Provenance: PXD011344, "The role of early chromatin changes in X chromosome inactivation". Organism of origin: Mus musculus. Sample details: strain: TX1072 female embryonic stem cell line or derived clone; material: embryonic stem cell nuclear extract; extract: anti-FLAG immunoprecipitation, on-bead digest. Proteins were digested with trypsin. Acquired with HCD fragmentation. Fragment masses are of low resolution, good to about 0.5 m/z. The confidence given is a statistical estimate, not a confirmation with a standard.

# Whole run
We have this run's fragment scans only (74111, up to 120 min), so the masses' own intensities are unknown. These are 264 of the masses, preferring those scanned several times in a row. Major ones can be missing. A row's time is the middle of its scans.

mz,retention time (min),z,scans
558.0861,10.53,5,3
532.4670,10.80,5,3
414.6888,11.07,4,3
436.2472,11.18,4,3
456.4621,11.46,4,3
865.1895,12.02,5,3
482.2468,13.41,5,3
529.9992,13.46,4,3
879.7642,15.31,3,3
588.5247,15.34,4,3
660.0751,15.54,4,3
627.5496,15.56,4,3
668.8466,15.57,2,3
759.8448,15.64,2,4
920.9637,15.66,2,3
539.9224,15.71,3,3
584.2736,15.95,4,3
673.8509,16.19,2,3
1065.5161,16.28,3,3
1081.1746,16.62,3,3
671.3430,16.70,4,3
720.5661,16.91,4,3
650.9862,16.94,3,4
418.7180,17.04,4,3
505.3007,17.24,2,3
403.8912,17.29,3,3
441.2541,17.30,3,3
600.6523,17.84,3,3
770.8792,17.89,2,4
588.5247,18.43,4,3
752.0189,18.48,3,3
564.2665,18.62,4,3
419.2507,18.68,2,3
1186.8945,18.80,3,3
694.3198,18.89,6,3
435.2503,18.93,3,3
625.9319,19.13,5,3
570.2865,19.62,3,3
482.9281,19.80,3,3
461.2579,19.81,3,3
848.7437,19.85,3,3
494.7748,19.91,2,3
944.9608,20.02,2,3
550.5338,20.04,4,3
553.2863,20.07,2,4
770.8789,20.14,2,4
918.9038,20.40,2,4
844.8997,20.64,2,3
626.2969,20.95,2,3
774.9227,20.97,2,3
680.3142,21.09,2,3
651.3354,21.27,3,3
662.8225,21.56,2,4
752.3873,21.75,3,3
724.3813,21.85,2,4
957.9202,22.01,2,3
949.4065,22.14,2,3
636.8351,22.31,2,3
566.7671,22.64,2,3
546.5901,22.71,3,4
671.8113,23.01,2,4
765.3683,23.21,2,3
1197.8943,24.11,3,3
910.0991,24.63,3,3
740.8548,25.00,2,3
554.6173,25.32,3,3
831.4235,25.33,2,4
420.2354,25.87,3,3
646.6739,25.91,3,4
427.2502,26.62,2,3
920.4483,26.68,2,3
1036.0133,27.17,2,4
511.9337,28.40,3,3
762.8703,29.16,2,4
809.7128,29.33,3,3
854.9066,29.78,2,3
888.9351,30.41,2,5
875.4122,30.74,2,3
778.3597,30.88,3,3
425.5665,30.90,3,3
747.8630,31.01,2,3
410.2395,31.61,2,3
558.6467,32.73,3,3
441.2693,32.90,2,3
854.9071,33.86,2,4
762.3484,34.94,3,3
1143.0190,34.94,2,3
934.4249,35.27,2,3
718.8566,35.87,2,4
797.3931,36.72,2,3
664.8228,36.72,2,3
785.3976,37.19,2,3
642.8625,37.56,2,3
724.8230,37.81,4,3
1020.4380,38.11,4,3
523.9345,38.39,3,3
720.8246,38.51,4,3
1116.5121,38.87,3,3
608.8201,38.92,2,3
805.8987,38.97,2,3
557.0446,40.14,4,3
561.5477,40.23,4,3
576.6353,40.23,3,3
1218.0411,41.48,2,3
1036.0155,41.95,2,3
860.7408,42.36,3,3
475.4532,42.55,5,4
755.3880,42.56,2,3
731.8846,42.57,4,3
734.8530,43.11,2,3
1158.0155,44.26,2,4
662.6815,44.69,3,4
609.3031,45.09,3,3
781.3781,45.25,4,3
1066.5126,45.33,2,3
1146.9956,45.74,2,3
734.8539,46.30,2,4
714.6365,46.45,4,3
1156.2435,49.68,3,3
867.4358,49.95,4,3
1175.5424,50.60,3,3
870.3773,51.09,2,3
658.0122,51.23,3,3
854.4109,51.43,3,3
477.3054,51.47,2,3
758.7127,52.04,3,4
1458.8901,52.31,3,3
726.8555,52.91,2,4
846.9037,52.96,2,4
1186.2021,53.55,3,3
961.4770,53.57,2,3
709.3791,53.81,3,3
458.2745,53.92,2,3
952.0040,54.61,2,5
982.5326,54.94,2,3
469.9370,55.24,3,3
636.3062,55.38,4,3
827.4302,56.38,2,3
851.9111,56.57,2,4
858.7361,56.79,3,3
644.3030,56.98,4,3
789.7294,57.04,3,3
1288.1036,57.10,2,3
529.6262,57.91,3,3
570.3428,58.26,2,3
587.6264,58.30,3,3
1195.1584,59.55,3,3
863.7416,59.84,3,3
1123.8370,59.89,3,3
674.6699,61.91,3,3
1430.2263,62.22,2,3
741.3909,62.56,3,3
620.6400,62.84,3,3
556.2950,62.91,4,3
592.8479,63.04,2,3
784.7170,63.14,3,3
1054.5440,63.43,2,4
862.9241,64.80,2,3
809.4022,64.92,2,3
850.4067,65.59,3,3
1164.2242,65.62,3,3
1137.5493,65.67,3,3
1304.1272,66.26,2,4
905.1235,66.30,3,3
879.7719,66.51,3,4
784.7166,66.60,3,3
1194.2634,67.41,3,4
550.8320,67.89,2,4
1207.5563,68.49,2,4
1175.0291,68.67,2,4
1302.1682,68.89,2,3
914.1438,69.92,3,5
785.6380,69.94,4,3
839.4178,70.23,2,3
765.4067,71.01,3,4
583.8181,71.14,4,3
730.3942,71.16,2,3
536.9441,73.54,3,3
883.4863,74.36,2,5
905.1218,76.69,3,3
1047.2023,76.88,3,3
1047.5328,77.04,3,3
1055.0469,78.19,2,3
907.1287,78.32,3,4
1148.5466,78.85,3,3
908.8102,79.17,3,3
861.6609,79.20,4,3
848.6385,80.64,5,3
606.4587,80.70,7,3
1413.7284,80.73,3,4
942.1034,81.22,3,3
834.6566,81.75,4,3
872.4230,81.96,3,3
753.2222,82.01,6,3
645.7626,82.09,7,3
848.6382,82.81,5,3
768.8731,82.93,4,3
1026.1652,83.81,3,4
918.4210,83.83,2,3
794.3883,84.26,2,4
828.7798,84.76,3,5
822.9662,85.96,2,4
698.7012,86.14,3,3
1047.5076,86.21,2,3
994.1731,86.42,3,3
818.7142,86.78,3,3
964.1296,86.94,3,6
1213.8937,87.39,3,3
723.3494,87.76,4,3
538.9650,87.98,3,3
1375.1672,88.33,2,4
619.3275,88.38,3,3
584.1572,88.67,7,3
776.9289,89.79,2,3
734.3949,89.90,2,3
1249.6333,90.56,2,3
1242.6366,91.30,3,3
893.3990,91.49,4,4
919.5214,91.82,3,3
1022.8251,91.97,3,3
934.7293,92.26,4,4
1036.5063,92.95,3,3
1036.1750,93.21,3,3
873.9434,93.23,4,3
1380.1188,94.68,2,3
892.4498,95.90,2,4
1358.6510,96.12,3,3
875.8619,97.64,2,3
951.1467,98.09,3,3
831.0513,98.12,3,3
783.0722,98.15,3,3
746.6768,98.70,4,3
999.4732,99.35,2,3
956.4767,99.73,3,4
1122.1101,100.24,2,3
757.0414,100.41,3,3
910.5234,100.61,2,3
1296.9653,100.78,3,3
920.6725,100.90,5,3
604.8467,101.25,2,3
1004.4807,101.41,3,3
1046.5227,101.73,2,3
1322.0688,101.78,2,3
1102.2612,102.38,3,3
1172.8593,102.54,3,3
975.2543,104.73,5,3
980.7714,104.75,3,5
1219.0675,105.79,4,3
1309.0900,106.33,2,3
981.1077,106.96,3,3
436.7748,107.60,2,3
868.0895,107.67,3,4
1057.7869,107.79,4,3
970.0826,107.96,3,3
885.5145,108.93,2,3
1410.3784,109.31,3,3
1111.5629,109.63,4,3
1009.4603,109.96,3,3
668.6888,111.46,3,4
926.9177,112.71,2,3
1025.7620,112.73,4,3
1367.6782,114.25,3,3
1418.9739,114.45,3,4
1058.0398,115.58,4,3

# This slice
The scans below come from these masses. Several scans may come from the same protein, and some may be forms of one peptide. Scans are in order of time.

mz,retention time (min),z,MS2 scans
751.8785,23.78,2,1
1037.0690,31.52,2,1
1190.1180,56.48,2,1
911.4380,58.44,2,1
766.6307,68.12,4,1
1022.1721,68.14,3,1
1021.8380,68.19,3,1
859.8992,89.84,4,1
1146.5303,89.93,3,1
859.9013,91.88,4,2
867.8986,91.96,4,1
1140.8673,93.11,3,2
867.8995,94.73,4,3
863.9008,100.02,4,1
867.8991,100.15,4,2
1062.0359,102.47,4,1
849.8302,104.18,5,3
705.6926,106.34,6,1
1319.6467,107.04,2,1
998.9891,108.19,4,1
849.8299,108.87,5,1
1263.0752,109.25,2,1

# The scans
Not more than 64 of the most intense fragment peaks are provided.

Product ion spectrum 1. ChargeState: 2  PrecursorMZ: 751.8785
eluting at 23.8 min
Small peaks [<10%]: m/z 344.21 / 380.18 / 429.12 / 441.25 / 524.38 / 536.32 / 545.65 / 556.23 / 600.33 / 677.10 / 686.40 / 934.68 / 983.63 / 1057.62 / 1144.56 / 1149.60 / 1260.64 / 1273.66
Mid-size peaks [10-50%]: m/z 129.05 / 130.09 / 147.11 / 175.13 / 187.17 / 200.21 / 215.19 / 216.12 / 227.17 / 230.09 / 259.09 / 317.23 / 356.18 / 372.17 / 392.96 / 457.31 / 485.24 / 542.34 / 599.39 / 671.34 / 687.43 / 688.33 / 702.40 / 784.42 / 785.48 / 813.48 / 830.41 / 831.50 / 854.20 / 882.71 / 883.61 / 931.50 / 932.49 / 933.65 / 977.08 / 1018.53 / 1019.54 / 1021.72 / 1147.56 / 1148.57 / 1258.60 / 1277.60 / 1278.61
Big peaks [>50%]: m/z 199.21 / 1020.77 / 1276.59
Top candidate: IIEESTQCGPQAVK
How sure: 99%
Competing matches: none found
Source protein: DNA-directed RNA polymerase I subunit RPA1 (Polr1a, O35134)
Peak labels: 129.05 [y1-H2O], 147.11 [y1], 199.21 [a2], 227.17 [b2], 317.23 [y3], 356.18 [b3], 457.31 [a4], 485.24 [b4], 524.38 [y5-H2O], 542.34 [y5], 599.39 [y6], 600.33 [y6 13C], 686.40 [y13-H2O++], 702.40 [y7], 784.42 [b7-NH3], 785.48 [b7-NH3 13C], 830.41 [y8], 931.50 [y9], 1018.53 [y10], 1019.54 [y10 13C], 1147.56 [y11], 1148.57 [y11 13C], 1258.60 [y12-H2O], 1276.59 [y12], 1277.60 [y12 13C]

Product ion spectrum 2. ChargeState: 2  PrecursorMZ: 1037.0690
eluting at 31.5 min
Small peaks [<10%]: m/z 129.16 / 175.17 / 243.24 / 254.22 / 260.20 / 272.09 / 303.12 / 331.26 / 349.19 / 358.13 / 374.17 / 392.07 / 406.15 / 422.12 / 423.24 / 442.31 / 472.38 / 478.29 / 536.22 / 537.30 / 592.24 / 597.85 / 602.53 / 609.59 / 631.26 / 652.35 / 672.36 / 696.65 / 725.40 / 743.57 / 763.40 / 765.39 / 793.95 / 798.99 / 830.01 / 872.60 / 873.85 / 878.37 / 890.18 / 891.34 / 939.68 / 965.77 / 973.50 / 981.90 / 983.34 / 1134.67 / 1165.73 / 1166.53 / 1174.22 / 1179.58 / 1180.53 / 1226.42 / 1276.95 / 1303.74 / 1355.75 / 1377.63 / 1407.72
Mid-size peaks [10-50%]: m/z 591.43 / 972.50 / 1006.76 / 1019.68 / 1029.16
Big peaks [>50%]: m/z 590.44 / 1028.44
Top candidate: LSLILRNEEASKQLESSR
How sure: 90%
Competing matches: none found
Source protein: Fragile X messenger ribonucleoprotein 1 (Fmr1, P35922)
Peak labels: 175.17 [y1], 331.26 [y3-H2O], 349.19 [y3], 478.29 [y4], 591.43 [y5], 592.24 [y5 13C], 696.65 [b6], 939.68 [b8], 1028.44 [precursor-H2O++], 1134.67 [y10]

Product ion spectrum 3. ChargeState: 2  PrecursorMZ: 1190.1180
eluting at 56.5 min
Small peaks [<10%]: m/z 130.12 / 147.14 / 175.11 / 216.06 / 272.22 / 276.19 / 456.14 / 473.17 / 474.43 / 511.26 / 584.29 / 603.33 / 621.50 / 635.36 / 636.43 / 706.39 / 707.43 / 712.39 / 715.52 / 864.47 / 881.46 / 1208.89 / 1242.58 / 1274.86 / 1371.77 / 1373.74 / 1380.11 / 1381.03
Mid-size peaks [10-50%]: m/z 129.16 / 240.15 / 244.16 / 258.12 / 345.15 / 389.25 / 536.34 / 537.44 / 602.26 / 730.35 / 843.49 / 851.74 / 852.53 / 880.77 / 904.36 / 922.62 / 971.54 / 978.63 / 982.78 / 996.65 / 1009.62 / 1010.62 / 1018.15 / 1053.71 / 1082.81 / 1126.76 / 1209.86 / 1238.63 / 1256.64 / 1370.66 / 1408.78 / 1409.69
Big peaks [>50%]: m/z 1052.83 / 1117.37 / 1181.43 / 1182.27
Top candidate: TNEKEQLQGLNDRFAVFIEK
How sure: 99%
Competing matches: none found
Source protein: Alpha-internexin (Ina, P46660)
Peak labels: 129.16 [y1-H2O], 147.14 [y1], 216.06 [b2], 258.12 [y2-H2O], 276.19 [y2], 345.15 [b3], 389.25 [y3], 456.14 [b4-NH3], 473.17 [b4], 536.34 [y4], 537.44 [y4 13C], 584.29 [b5-H2O], 602.26 [b5], 603.33 [b5 13C], 635.36 [y5], 706.39 [y6], 712.39 [b6-H2O], 730.35 [b6], 843.49 [b7], 922.62 [b16++], 971.54 [b8], 1009.62 [y8], 1010.62 [y8 13C], 1018.15 [y17++], 1052.83 [b18++], 1082.81 [y18++], 1117.37 [b19++], 1181.43 [precursor-H2O++], 1238.63 [y10], 1370.66 [b12], 1371.77 [b12 13C], 1408.78 [y12], 1409.69 [y12 13C]

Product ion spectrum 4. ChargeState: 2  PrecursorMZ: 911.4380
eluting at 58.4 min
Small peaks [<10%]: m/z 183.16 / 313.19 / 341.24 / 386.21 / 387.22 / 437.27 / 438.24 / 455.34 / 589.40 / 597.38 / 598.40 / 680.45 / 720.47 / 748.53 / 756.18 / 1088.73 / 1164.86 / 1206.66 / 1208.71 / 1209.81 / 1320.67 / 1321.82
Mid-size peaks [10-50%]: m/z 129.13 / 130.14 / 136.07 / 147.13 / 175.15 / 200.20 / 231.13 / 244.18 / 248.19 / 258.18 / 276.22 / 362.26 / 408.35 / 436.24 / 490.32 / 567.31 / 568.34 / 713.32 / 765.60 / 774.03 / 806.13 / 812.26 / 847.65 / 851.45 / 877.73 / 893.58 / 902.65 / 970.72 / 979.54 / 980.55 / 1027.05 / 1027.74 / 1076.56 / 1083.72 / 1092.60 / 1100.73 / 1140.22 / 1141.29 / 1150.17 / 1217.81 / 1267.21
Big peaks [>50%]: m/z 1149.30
Top candidate: QFPENNLQMMVQSGAK
How sure: 99%
Competing matches: none found
Source protein: DNA-directed RNA polymerase I subunit RPA1 (Polr1a, O35134)
Peak labels: 129.13 [y1-H2O], 147.13 [y1], 200.20 [y2-H2O], 248.19 [a2], 258.18 [b2-H2O or y3-NH3], 276.22 [b2], 362.26 [y4], 490.32 [y5], 589.40 [y6], 713.32 [b6-NH3], 720.47 [y7], 774.03 [y14++], 847.65 [y15++], 851.45 [y8], 902.65 [precursor-H2O++], 979.54 [y9], 980.55 [y9 13C], 1092.60 [y10], 1206.66 [y11], 1320.67 [y12]

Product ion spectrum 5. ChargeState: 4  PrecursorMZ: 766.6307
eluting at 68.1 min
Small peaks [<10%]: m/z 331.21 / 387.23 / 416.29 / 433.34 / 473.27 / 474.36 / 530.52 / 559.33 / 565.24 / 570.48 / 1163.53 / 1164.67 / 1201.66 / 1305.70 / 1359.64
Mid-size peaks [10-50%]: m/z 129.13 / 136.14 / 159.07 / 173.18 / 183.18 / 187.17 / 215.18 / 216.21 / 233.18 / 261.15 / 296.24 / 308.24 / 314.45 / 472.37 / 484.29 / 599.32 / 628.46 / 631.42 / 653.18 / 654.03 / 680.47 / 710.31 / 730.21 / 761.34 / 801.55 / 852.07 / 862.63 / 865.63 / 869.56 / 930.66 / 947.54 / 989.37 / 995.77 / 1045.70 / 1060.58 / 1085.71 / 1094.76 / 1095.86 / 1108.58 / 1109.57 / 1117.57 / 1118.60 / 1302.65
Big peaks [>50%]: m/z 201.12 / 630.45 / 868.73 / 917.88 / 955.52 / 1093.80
Top candidate: VTLFSDSKPLGSEDIDNQGLWMPKEEK
How sure: 99%
Competing matches: none found
Source protein: MKIAA0187 protein (Bms1, Q6ZQH0)
Peak labels: 129.13 [y1-H2O], 159.07 [imm W], 173.18 [a2], 183.18 [b2-H2O], 201.12 [b2], 296.24 [b3-H2O], 387.23 [y3-H2O], 559.33 [y9++], 630.45 [y5], 631.42 [y5 13C], 680.47 [y11++], 761.34 [y6], 852.07 [y14++], 868.73 [y23+++], 917.88 [y24+++], 947.54 [y7], 955.52 [y25+++], 1060.58 [y8], 1093.80 [y19++], 1117.57 [y9], 1118.60 [y9 13C], 1359.64 [y11]

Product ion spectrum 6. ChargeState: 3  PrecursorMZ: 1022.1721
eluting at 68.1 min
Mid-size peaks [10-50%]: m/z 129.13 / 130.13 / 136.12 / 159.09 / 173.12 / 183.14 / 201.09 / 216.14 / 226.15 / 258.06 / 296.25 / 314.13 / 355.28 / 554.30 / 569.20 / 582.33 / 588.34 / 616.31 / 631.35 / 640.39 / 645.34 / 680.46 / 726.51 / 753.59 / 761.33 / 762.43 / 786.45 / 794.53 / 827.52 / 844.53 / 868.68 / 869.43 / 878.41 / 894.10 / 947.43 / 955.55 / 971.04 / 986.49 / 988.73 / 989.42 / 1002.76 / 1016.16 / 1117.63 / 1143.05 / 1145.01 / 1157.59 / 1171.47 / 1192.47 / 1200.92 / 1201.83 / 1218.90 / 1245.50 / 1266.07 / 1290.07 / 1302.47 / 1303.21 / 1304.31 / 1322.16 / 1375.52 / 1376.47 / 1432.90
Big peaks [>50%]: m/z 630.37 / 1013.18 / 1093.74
Top candidate: VTLFSDSKPLGSEDIDNQGLWMPKEEK as its M+1 isotope
How sure: 99%
Competing matches: none found
Source protein: MKIAA0187 protein (Bms1, Q6ZQH0)
Peak labels: 129.13 [y1-H2O], 159.09 [imm W], 173.12 [a2], 183.14 [b2-H2O], 201.09 [b2], 258.06 [y2-H2O], 296.25 [b3-H2O], 314.13 [b3], 630.37 [y5], 631.35 [y5 13C], 640.39 [y16+++], 645.34 [b6-H2O], 680.46 [y11++], 761.33 [y6], 762.43 [y6 13C], 794.53 [y13++], 868.68 [y23+++], 878.41 [b8], 947.43 [y7], 955.55 [y25+++], 988.73 [y17++], 1002.76 [b19++], 1016.16 [precursor-H2O+++], 1093.74 [y19++], 1117.63 [y9], 1143.05 [b21-H2O++], 1157.59 [y20++], 1200.92 [y21++], 1245.50 [y10], 1266.07 [b23++], 1302.47 [y23++], 1375.52 [y24++]

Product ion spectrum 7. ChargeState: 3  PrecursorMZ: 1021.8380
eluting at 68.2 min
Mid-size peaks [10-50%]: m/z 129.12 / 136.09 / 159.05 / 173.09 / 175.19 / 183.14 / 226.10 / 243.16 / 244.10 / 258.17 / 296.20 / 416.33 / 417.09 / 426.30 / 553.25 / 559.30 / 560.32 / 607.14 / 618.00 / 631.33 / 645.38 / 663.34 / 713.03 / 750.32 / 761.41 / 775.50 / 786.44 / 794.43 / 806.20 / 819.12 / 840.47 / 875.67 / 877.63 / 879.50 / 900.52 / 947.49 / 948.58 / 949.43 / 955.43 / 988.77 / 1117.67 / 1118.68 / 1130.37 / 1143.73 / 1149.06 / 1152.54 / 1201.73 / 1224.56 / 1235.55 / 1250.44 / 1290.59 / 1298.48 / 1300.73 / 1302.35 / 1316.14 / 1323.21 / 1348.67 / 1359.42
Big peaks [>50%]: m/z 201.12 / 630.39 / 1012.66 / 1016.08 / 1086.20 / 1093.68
Same neutral mass as scan 5, at another charge and at about the same time. Shared peaks include that scan's b2, y5, y6, y7, y9, y9++, y19++ and y25+++.
Top candidate: VTLFSDSKPLGSEDIDNQGLWMPKEEK
How sure: 90%
Competing matches: none found
Source protein: MKIAA0187 protein (Bms1, Q6ZQH0)
Peak labels: 129.12 [y1-H2O], 159.05 [imm W], 173.09 [a2], 183.14 [b2-H2O], 201.12 [b2], 258.17 [y2-H2O], 296.20 [b3-H2O], 559.30 [y9++], 630.39 [y5], 631.33 [y5 13C], 645.38 [b6-H2O], 663.34 [b6], 750.32 [b7], 761.41 [y6], 794.43 [y13++], 947.49 [y7], 948.58 [y7 13C], 955.43 [y25+++], 988.77 [y17++], 1016.08 [precursor-H2O+++], 1093.68 [y19++], 1117.67 [y9], 1118.68 [y9 13C], 1152.54 [b21++], 1302.35 [y23++]

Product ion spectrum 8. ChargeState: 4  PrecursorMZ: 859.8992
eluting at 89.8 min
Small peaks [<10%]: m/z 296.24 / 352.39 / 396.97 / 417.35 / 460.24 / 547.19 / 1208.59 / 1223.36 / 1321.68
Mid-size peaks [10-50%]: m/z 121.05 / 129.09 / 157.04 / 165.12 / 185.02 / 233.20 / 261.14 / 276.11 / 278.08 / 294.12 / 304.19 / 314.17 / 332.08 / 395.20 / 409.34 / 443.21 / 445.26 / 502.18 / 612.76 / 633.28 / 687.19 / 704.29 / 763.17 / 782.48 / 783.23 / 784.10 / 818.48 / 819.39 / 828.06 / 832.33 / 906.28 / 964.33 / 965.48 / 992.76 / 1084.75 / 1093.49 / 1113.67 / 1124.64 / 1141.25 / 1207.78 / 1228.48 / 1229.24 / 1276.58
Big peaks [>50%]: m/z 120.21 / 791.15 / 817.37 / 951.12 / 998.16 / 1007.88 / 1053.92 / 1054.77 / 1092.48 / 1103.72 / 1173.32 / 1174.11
Top candidate: FRCPEALFQPSFLGM(+15.99)ESCGIHETTFNSIMK
How sure: 80%
Competing matches: FRCPEALFQPSFLGMESCGIHETTFNSIM(+15.99)K (20%)
These differ only in where the modification sits.
Source protein: Actin, cytoplasmic 1 (Actb, P60710) (or a close relative)
Peak labels, assuming the first: 120.21 [imm F], 129.09 [y1-H2O], 261.14 [y2-NH3], 276.11 [a2], 278.08 [y2], 304.19 [b2], 409.34 [b7++], 460.24 [y4-H2O], 547.19 [b9++], 633.28 [b5], 687.19 [b6-NH3], 704.29 [b6], 782.48 [y21+++], 817.37 [b7], 818.48 [b7 13C], 951.12 [y17++], 964.33 [b8], 1007.88 [y18++], 1053.92 [b28+++], 1092.48 [b9], 1093.49 [b9 13C], 1124.64 [y20++], 1173.32 [y21++], 1207.78 [y10], 1208.59 [y10 13C], 1276.58 [b11]

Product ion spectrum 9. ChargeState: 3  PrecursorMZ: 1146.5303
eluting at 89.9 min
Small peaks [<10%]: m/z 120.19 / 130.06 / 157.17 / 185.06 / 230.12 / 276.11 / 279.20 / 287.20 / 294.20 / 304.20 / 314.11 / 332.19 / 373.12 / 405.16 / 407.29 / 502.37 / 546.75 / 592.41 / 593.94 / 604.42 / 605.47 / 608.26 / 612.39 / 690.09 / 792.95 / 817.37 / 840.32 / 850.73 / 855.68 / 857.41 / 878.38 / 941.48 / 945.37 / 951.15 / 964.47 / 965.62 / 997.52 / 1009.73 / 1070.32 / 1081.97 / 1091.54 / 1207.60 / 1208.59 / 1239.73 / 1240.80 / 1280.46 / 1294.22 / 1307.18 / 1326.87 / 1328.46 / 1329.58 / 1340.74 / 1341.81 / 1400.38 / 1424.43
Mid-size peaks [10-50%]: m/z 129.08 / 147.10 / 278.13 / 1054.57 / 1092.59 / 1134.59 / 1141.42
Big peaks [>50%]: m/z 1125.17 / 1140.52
Top candidate: FRCPEALFQPSFLGMESCGIHETTFN(+0.98)SIM(+15.99)K
How sure: 50%
Competing matches: FRCPEALFQPSFLGM(+15.99)ESCGIHETTFN(+0.98)SIMK (10%); FRCPEALFQPSFLGMESCGIHETTFNSIM(+15.99)K as its M+1 isotope (5%)
Source protein: Actin, cytoplasmic 1 (Actb, P60710) (or a close relative), if the peptide is right
Peak labels, assuming the first: 129.08 [y1-H2O], 147.10 [y1], 287.20 [b2-NH3], 294.20 [y2], 304.20 [b2], 546.75 [b9++], 792.95 [y14++], 817.37 [b7], 941.48 [y8-NH3], 964.47 [b8], 965.62 [b8 13C], 1081.97 [y19++], 1092.59 [b9], 1125.17 [y20++], 1140.52 [precursor-H2O+++], 1207.60 [y10-NH3], 1208.59 [y10-NH3 13C], 1240.80 [b22++]

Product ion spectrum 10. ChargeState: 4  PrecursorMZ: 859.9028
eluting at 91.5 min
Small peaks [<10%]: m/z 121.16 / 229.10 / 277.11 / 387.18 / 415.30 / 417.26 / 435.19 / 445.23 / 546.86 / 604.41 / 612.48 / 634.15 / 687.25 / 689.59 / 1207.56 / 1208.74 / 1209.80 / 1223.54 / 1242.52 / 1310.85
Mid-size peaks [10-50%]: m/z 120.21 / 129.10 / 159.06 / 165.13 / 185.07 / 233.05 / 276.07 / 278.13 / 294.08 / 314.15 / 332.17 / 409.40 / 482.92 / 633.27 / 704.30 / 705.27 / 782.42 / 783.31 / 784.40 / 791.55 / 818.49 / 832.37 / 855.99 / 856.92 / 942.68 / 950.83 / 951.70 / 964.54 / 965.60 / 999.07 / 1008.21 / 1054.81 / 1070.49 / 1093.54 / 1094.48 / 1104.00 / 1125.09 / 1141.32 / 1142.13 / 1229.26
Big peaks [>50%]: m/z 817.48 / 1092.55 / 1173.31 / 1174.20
Top candidate: FRCPEALFQPSFLGM(+15.99)ESCGIHETTFNSIMK
How sure: 60%
Competing matches: FRCPEALFQPSFLGMESCGIHETTFNSIM(+15.99)K (30%)
These differ only in where the modification sits.
Source protein: Actin, cytoplasmic 1 (Actb, P60710) (or a close relative)
Peak labels, assuming the first: 120.21 [imm F], 129.10 [y1-H2O], 276.07 [a2], 278.13 [y2], 409.40 [b7++], 482.92 [b8++], 546.86 [b9++], 604.41 [y10++], 633.27 [b5], 634.15 [b5 13C], 687.25 [b6-NH3], 689.59 [y12++], 704.30 [b6], 705.27 [b6 13C], 782.42 [y21+++], 817.48 [b7], 818.49 [b7 13C], 950.83 [y17++], 964.54 [b8], 965.60 [b8 13C], 1070.49 [y9], 1092.55 [b9], 1093.54 [b9 13C], 1173.31 [y21++], 1207.56 [y10], 1208.74 [y10 13C], 1310.85 [y23++]

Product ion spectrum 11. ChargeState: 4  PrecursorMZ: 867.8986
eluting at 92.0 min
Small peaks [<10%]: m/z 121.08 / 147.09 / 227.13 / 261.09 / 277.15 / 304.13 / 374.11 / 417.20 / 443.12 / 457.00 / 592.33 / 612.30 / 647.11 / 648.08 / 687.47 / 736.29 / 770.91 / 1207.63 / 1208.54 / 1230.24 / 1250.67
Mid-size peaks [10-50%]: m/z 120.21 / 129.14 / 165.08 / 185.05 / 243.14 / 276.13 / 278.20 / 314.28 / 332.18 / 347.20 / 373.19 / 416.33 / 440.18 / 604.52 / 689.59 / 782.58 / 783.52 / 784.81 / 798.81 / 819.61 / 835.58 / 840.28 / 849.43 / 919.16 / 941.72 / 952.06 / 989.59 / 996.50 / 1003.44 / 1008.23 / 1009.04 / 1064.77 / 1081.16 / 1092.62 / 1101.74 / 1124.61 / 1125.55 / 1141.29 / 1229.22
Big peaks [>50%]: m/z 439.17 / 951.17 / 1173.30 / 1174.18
Top candidate: FRC(+31.99)PEALFQPSFLGM(+15.99)ESCGIHETTFNSIMK
How sure: 90%
Competing matches: none found
Source protein: Actin, cytoplasmic 1 (Actb, P60710) (or a close relative)
Peak labels: 120.21 [imm F], 129.14 [y1-H2O], 147.09 [y1], 276.13 [a2], 278.20 [y2], 304.13 [b2], 373.19 [y3-H2O], 439.17 [b3], 440.18 [b3 13C], 592.33 [y5], 604.52 [y10++], 689.59 [y12++], 736.29 [b6], 782.58 [y21+++], 849.43 [b7], 951.17 [y17++], 996.50 [b8], 1064.77 [b28+++], 1081.16 [y19++], 1124.61 [y20++ or b9], 1173.30 [y21++], 1207.63 [y10]

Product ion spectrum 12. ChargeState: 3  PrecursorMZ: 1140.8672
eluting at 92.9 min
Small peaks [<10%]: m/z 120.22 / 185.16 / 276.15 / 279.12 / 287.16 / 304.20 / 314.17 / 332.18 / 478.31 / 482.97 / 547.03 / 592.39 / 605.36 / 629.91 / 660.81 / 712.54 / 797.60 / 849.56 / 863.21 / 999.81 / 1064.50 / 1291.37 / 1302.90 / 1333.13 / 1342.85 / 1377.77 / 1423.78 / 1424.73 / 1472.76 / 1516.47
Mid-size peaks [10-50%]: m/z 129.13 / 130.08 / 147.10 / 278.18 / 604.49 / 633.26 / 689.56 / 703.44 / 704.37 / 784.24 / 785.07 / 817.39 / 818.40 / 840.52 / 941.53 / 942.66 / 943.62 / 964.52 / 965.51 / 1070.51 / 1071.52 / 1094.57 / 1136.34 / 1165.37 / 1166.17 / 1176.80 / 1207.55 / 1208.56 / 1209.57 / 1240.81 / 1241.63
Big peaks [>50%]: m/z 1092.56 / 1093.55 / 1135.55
Compared with scan 11, this peptide measures about 47.99 Da lighter. The peaks in common include scan 11's b2, y1, y2, y5, y10, y10++ and y12++.
Top candidate: FRCPEALFQPSFLGMESCGIHETTFNSIMK
How sure: 99%
Competing matches: none found
Source protein: Actin, cytoplasmic 1 (Actb, P60710) (or a close relative)
Peak labels: 129.13 [y1-H2O], 147.10 [y1], 276.15 [a2], 278.18 [y2], 287.16 [b2-NH3], 304.20 [b2], 478.31 [y4], 482.97 [b8++], 547.03 [b9++], 592.39 [y5], 604.49 [y10++], 633.26 [b5], 689.56 [y12++], 704.37 [b6], 712.54 [b12++], 797.60 [b14++], 817.39 [b7], 818.40 [b7 13C], 840.52 [y7], 941.53 [y8], 964.52 [b8], 965.51 [b8 13C], 999.81 [y18++ or y27-H2O+++], 1070.51 [y9], 1071.52 [y9 13C], 1092.56 [b9], 1093.55 [b9 13C], 1165.37 [y21++], 1207.55 [y10], 1208.56 [y10 13C], 1240.81 [b22++], 1291.37 [b23++], 1302.90 [y23++], 1377.77 [y12], 1423.78 [b12], 1424.73 [b12 13C]

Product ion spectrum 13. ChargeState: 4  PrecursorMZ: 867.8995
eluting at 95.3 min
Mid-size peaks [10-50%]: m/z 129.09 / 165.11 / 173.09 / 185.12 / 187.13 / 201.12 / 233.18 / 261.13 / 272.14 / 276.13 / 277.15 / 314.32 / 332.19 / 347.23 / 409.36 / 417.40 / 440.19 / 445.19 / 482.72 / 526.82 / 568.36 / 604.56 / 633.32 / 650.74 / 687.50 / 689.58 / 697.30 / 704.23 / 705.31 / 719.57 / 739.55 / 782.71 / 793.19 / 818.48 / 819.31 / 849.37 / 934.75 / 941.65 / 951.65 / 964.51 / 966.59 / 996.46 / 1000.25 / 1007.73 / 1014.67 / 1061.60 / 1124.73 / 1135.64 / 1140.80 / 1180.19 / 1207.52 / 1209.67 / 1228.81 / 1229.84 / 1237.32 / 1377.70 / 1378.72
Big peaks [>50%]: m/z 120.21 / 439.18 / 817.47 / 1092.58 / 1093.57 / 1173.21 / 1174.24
Top candidate: no peptide assigned

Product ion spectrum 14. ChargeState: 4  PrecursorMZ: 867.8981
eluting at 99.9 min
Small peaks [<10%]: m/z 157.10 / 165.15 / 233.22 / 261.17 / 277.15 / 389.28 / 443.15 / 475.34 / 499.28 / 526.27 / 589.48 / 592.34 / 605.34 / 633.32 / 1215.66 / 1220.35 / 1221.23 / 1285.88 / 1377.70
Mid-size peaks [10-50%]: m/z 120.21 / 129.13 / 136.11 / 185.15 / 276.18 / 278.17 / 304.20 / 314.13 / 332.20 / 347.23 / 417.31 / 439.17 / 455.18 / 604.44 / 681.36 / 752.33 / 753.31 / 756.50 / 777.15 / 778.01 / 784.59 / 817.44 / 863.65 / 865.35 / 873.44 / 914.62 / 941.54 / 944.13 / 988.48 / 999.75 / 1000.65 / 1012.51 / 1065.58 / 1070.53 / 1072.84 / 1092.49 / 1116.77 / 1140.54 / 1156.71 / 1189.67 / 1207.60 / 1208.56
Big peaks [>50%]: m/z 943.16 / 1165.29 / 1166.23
Against scan 12, this peptide measures about 47.98 Da heavier. Recurring here: that scan's b2, y2, y5, y8, y9, y10, y12 and y21++. Moved by the same mass: that scan's b5 to 681.36, b6 to 752.33, b7 to 865.35, b8 to 1012.51, b9 to 1140.54.
Top candidate: FRC(+47.98)PEALFQPSFLGMESCGIHETTFNSIMK
How sure: 85%
Competing matches: none found
Source protein: Actin, cytoplasmic 1 (Actb, P60710) (or a close relative)
Peak labels: 129.13 [y1-H2O], 261.17 [y2-NH3], 276.18 [a2], 278.17 [y2], 304.20 [b2], 455.18 [b3], 592.34 [y5], 681.36 [b5], 752.33 [b6], 753.31 [b6 13C], 777.15 [y21+++], 784.59 [y14++], 863.65 [precursor-H2O++++], 865.35 [b7], 914.62 [y16++], 941.54 [y8], 943.16 [y17++], 999.75 [y18++], 1012.51 [b8], 1070.53 [y9], 1116.77 [y20++], 1140.54 [b9], 1165.29 [y21++], 1189.67 [y10-H2O], 1207.60 [y10], 1377.70 [y12]

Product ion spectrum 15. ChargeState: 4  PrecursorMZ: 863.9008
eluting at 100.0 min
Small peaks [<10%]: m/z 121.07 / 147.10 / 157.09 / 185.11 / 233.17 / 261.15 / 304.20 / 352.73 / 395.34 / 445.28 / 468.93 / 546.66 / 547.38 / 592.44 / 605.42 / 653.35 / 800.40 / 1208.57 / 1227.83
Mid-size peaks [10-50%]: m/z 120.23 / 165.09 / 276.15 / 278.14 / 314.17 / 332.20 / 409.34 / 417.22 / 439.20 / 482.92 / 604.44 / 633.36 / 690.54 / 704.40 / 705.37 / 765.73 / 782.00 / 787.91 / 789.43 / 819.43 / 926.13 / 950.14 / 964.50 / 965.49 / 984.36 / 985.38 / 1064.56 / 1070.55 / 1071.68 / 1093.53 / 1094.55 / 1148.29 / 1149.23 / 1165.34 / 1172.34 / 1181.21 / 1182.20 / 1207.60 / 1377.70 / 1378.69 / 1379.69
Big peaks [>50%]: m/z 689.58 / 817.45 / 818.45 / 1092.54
Against scan 11, the neutral mass is about 15.99 Da lighter. The peaks in common include that scan's b2, y1, y2, y5, y10, y10++ and y12++.
Top candidate: FRCPEALFQP(+15.99)SFLGM(+15.99)ESCGIHETTFNSIMK
How sure: 85%
Competing matches: none found
Source protein: Actin, cytoplasmic 1 (Actb, P60710) (or a close relative)
Peak labels: 120.23 [imm F], 147.10 [y1], 261.15 [y2-NH3], 276.15 [a2], 278.14 [y2], 304.20 [b2], 352.73 [b6++], 409.34 [b7++], 482.92 [b8++], 546.66 [b9++], 592.44 [y5], 604.44 [y10++], 633.36 [b5], 689.58 [y12++], 704.40 [b6], 705.37 [b6 13C], 787.91 [y21+++], 800.40 [b7-NH3], 817.45 [b7], 818.45 [b7 13C], 964.50 [b8], 965.49 [b8 13C], 1064.56 [a9], 1070.55 [y9], 1071.68 [y9 13C], 1092.54 [b9], 1093.53 [b9 13C], 1181.21 [y21++], 1207.60 [y10], 1208.57 [y10 13C], 1377.70 [y12], 1378.69 [y12 13C]

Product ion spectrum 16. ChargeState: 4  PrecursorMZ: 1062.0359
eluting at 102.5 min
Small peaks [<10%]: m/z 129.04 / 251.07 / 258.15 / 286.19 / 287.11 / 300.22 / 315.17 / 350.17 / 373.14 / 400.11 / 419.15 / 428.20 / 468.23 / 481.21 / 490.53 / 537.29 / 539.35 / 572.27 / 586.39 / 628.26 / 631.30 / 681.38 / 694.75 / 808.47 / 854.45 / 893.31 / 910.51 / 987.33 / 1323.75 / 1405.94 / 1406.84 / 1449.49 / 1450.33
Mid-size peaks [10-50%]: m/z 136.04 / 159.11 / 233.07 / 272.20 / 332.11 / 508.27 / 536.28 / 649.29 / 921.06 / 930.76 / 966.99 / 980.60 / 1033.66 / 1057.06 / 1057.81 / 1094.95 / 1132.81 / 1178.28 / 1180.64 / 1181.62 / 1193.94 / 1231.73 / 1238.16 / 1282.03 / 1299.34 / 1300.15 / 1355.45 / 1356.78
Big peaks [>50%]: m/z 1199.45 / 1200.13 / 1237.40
Top candidate: YSVWIGGSILASLSTFQQM(+15.99)WISKQEYDESGPSIVHRK as its M+1 isotope
How sure: 80%
Competing matches: none found
Source protein: Actin, cytoplasmic 1 (Actb, P60710) (or a close relative), if the peptide is right
Peak labels: 129.04 [y1-H2O], 136.04 [imm Y], 159.11 [imm W], 233.07 [b2-H2O], 251.07 [b2], 286.19 [y2-NH3], 332.11 [b3-H2O], 350.17 [b3], 508.27 [a4], 536.28 [b4], 537.29 [b4 13C], 539.35 [y4], 631.30 [b5-H2O], 649.29 [b5], 893.31 [y8], 930.76 [y16++], 980.60 [y9], 987.33 [y17++], 1033.66 [y26+++], 1057.06 [y27+++], 1094.95 [y28+++], 1180.64 [y31+++], 1199.45 [y32+++], 1282.03 [y21++], 1299.34 [y34+++], 1355.45 [y22++], 1405.94 [y23++], 1449.49 [y24++]

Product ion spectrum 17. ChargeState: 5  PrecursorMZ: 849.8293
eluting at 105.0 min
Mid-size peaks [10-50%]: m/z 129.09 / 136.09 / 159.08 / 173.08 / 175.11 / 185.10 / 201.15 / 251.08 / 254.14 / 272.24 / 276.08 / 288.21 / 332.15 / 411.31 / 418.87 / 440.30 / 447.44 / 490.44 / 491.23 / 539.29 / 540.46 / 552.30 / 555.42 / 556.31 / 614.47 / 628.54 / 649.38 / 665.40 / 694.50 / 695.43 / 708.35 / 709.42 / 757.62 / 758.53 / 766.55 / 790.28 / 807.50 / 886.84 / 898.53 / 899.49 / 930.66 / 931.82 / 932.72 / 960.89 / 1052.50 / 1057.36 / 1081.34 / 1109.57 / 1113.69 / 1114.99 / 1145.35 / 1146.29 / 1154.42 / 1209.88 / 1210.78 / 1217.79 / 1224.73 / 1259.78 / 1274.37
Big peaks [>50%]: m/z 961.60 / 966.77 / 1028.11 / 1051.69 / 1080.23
Top candidate: YSVWIGGSILASLSTFQQM(+15.99)WISKQEYDESGPSIVHRK as its M+1 isotope
How sure: 90%
Competing matches: none found
Source protein: Actin, cytoplasmic 1 (Actb, P60710) (or a close relative)
Peak labels: 129.09 [y1-H2O], 136.09 [imm Y], 159.08 [imm W], 251.08 [b2], 332.15 [b3-H2O], 418.87 [y7++], 440.30 [y3], 447.44 [y8++], 539.29 [y4], 555.42 [y10++], 649.38 [b5], 694.50 [y12++], 930.66 [y16++], 966.77 [y24+++], 1080.23 [y18++], 1109.57 [y10], 1217.79 [y20++], 1224.73 [y11]

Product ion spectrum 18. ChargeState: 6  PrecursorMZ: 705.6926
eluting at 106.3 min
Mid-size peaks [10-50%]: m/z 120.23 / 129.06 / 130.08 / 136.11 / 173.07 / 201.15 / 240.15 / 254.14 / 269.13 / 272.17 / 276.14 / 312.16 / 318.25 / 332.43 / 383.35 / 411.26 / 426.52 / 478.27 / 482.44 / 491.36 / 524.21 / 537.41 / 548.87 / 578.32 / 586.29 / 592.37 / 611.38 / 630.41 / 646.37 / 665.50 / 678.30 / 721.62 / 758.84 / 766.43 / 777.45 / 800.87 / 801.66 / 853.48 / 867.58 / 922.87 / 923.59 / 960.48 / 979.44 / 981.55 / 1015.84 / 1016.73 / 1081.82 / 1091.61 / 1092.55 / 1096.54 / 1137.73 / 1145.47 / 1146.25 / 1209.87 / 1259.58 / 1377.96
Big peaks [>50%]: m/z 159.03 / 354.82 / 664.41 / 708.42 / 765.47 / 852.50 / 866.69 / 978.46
Top candidate: KYSVWIGGSILASLSTFQQMWISKQEYDESGPSIVHR as its M+1 isotope
How sure: 85%
Competing matches: none found
Source protein: Actin, cytoplasmic 1 (Actb, P60710) (or a close relative)
Peak labels: 120.23 [imm F], 136.11 [imm Y], 159.03 [imm W], 312.16 [y2], 354.82 [y6++], 383.35 [y7++], 411.26 [y3], 478.27 [b4], 491.36 [y9++], 524.21 [y4], 537.41 [b10-H2O++], 548.87 [y10++], 611.38 [y5], 630.41 [y11++], 646.37 [b5-H2O], 664.41 [b5], 665.50 [b5 13C], 708.42 [y6], 721.62 [y18+++], 758.84 [y13++], 765.47 [y7], 766.43 [y7 13C], 777.45 [b6], 852.50 [y8], 853.48 [y8 13C], 960.48 [b9-H2O], 978.46 [b9], 979.44 [b9 13C], 981.55 [y9], 1081.82 [y18++], 1091.61 [b10], 1092.55 [b10 13C], 1096.54 [y10], 1145.47 [y19++ or y31-H2O+++], 1209.87 [y20++], 1259.58 [y11]

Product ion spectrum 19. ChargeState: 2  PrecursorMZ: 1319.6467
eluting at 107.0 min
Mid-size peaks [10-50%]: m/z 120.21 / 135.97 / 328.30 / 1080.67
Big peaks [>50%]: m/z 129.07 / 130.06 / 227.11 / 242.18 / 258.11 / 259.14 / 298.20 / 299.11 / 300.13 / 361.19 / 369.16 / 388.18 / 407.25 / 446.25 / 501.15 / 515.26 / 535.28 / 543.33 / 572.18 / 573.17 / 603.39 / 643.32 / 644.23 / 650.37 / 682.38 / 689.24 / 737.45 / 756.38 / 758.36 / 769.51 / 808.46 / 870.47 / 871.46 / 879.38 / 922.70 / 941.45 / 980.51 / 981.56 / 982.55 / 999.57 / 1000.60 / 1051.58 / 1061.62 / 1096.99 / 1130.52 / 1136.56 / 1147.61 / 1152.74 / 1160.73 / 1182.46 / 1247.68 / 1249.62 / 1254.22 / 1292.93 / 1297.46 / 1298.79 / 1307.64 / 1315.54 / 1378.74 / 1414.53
Top candidate: FGIQSSSSPLQQMTFETSFQFLK
How sure: 99%
Competing matches: none found
Source protein: DNA-directed RNA polymerase I subunit RPA1 (Polr1a, O35134)
Peak labels: 242.18 [y2-H2O], 407.25 [y3], 446.25 [b4], 515.26 [b5-H2O], 535.28 [y4], 682.38 [y5], 769.51 [y6], 870.47 [y7], 871.46 [y7 13C], 999.57 [y8], 1000.60 [y8 13C], 1247.68 [y10], 1378.74 [y11]

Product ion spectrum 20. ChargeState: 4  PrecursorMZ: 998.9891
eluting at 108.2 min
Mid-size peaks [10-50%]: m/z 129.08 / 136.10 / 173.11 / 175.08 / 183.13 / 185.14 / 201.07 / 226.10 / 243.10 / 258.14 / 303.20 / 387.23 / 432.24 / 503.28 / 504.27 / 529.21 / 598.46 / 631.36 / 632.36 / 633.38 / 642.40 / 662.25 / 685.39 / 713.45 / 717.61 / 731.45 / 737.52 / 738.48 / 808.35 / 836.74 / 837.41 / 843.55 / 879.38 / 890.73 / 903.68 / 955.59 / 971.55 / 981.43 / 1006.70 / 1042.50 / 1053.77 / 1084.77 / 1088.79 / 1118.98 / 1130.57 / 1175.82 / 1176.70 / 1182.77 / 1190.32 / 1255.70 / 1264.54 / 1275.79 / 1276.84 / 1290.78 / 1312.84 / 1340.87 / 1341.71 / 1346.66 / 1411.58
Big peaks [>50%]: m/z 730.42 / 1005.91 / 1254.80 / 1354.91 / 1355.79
Top candidate: QSFQEARDELVEFQEGSRELEAELEAQLVQAEQR as its M+1 isotope
How sure: 85%
Competing matches: none found
Source protein: Nuclear distribution protein nudE-like 1 (Ndel1, Q9ERR1)
Peak labels: 175.08 [y1], 303.20 [y2], 432.24 [y3], 503.28 [y4], 631.36 [y5], 632.36 [y5 13C], 730.42 [y6], 731.45 [y6 13C], 836.74 [b21+++], 843.55 [y7], 903.68 [b23+++], 971.55 [y8], 1042.50 [y9], 1190.32 [b20++], 1254.80 [b21++], 1354.91 [b23++], 1411.58 [b24++]

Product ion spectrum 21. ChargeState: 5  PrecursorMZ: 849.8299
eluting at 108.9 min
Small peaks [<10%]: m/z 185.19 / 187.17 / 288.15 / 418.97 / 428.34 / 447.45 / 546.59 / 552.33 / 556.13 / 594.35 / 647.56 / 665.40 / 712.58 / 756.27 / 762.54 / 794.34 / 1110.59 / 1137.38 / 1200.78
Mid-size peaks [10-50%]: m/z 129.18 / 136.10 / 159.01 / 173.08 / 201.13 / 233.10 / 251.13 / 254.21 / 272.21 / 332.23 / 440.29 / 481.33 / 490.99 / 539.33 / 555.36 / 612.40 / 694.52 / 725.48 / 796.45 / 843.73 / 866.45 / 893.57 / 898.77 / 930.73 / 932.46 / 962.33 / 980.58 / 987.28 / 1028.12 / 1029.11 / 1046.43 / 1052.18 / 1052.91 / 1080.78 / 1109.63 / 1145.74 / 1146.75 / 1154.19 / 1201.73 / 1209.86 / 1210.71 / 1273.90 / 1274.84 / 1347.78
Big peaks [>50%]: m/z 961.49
Top candidate: YSVW(+15.99)IGGSILASLSTFQQMWISKQ(+0.98)EYDESGPSIVHRK
How sure: 70%
Competing matches: YSVWIGGSILASLSTFQQM(+15.99)WISKQEYDESGPSIVHRK as its M+1 isotope (15%)
Source protein: Actin, cytoplasmic 1 (Actb, P60710) (or a close relative)
Peak labels, assuming the first: 129.18 [y1-H2O], 136.10 [imm Y], 159.01 [imm W], 233.10 [b2-H2O], 251.13 [b2], 332.23 [b3-H2O], 418.97 [y7++], 440.29 [y3], 447.45 [y8++], 490.99 [y9++], 539.33 [y4], 552.33 [b4], 555.36 [y10++], 665.40 [b5], 694.52 [y12++ or a6], 866.45 [b8], 893.57 [y8], 898.77 [y22+++], 932.46 [y23+++], 961.49 [b9-H2O or y24+++], 980.58 [y9], 1028.12 [y26+++], 1052.18 [y27+++], 1080.78 [y18++], 1109.63 [y10], 1145.74 [b11-H2O or y19++], 1347.78 [y22++]

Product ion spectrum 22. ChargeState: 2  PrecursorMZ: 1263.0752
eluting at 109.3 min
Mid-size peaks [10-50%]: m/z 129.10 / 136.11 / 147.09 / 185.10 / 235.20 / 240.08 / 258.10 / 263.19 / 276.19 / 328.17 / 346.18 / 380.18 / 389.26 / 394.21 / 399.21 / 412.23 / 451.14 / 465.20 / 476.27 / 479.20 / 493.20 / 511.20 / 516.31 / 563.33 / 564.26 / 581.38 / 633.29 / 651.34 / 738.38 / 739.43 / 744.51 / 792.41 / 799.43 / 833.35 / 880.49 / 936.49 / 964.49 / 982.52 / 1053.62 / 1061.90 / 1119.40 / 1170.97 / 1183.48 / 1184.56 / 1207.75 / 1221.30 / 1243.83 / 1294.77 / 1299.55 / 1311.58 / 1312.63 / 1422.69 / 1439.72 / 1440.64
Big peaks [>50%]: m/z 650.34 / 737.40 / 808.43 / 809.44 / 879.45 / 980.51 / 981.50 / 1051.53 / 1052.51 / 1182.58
Top candidate: LC(+31.99)YVALDFEQEMATAASSSSLEK
How sure: 85%
Competing matches: none found
Source protein: Actin, cytoplasmic 1 (Actb, P60710) (or a close relative)
Peak labels: 129.10 [y1-H2O], 136.11 [imm Y], 147.09 [y1], 276.19 [y2], 389.26 [y3], 394.21 [b3-H2O], 412.23 [b3], 476.27 [y4], 493.20 [b4-H2O], 511.20 [b4], 563.33 [y5], 564.26 [b5-H2O], 633.29 [y6-NH3], 650.34 [y6], 651.34 [y6 13C], 737.40 [y7], 738.38 [y7 13C], 792.41 [b7-H2O], 808.43 [y8], 809.44 [y8 13C], 879.45 [y9], 880.49 [y9 13C], 980.51 [y10], 981.50 [y10 13C], 1051.53 [y11], 1052.51 [y11 13C], 1182.58 [y12], 1183.48 [y12 13C], 1311.58 [y13], 1312.63 [y13 13C], 1422.69 [y14-NH3], 1439.72 [y14], 1440.64 [y14 13C]

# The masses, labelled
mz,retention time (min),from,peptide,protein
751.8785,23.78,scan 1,IIEESTQCGPQAVK,Polr1a
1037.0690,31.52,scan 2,LSLILRNEEASKQLESSR,Fmr1
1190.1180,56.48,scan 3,TNEKEQLQGLNDRFAVFIEK,Ina
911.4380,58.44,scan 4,QFPENNLQMMVQSGAK,Polr1a
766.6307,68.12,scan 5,VTLFSDSKPLGSEDIDNQGLWMPKEEK,Bms1
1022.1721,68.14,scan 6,VTLFSDSKPLGSEDIDNQGLWMPKEEK as its M+1 isotope,Bms1
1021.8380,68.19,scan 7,VTLFSDSKPLGSEDIDNQGLWMPKEEK,Bms1
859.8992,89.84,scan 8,FRCPEALFQPSFLGM(+15.99)ESCGIHETTFNSIMK (site uncertain),Actb (or a close relative)
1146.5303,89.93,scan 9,FRCPEALFQPSFLGMESCGIHETTFN(+0.98)SIM(+15.99)K (uncertain),"Actb (or a close relative), if the peptide is right"
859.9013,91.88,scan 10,FRCPEALFQPSFLGM(+15.99)ESCGIHETTFNSIMK (site uncertain),Actb (or a close relative)
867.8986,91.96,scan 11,FRC(+31.99)PEALFQPSFLGM(+15.99)ESCGIHETTFNSIMK,Actb (or a close relative)
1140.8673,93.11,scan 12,FRCPEALFQPSFLGMESCGIHETTFNSIMK,Actb (or a close relative)
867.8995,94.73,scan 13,unassigned,-
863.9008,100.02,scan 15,FRCPEALFQP(+15.99)SFLGM(+15.99)ESCGIHETTFNSIMK,Actb (or a close relative)
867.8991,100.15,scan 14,FRC(+47.98)PEALFQPSFLGMESCGIHETTFNSIMK,Actb (or a close relative)
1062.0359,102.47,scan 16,YSVWIGGSILASLSTFQQM(+15.99)WISKQEYDESGPSIVHRK as its M+1 isotope (uncertain),"Actb (or a close relative), if the peptide is right"
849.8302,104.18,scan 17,YSVWIGGSILASLSTFQQM(+15.99)WISKQEYDESGPSIVHRK as its M+1 isotope,Actb (or a close relative)
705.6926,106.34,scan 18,KYSVWIGGSILASLSTFQQMWISKQEYDESGPSIVHR as its M+1 isotope,Actb (or a close relative)
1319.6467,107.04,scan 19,FGIQSSSSPLQQMTFETSFQFLK,Polr1a
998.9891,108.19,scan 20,QSFQEARDELVEFQEGSRELEAELEAQLVQAEQR as its M+1 isotope,Ndel1
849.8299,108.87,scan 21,YSVW(+15.99)IGGSILASLSTFQQMWISKQ(+0.98)EYDESGPSIVHRK (modification uncertain),Actb (or a close relative)
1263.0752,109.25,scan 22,LC(+31.99)YVALDFEQEMATAASSSSLEK,Actb (or a close relative)

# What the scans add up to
- Scans 1, 4 and 19: 3 peptides of DNA-directed RNA polymerase I subunit RPA1 (Polr1a, O35134). These scans cover residues 822-835, 895-910 and 1657-1679 of its 1717 residues.
- Scans 8, 10, 11, 12, 14, 15, 17, 18, 21 and 22: 4 peptides of Actin, cytoplasmic 1 (Actb, P60710). These scans cover residues 216-238, 255-284 and 336-373 of its 375 residues. Each could also come from a close relative. Scans 9 and 16 may belong here too.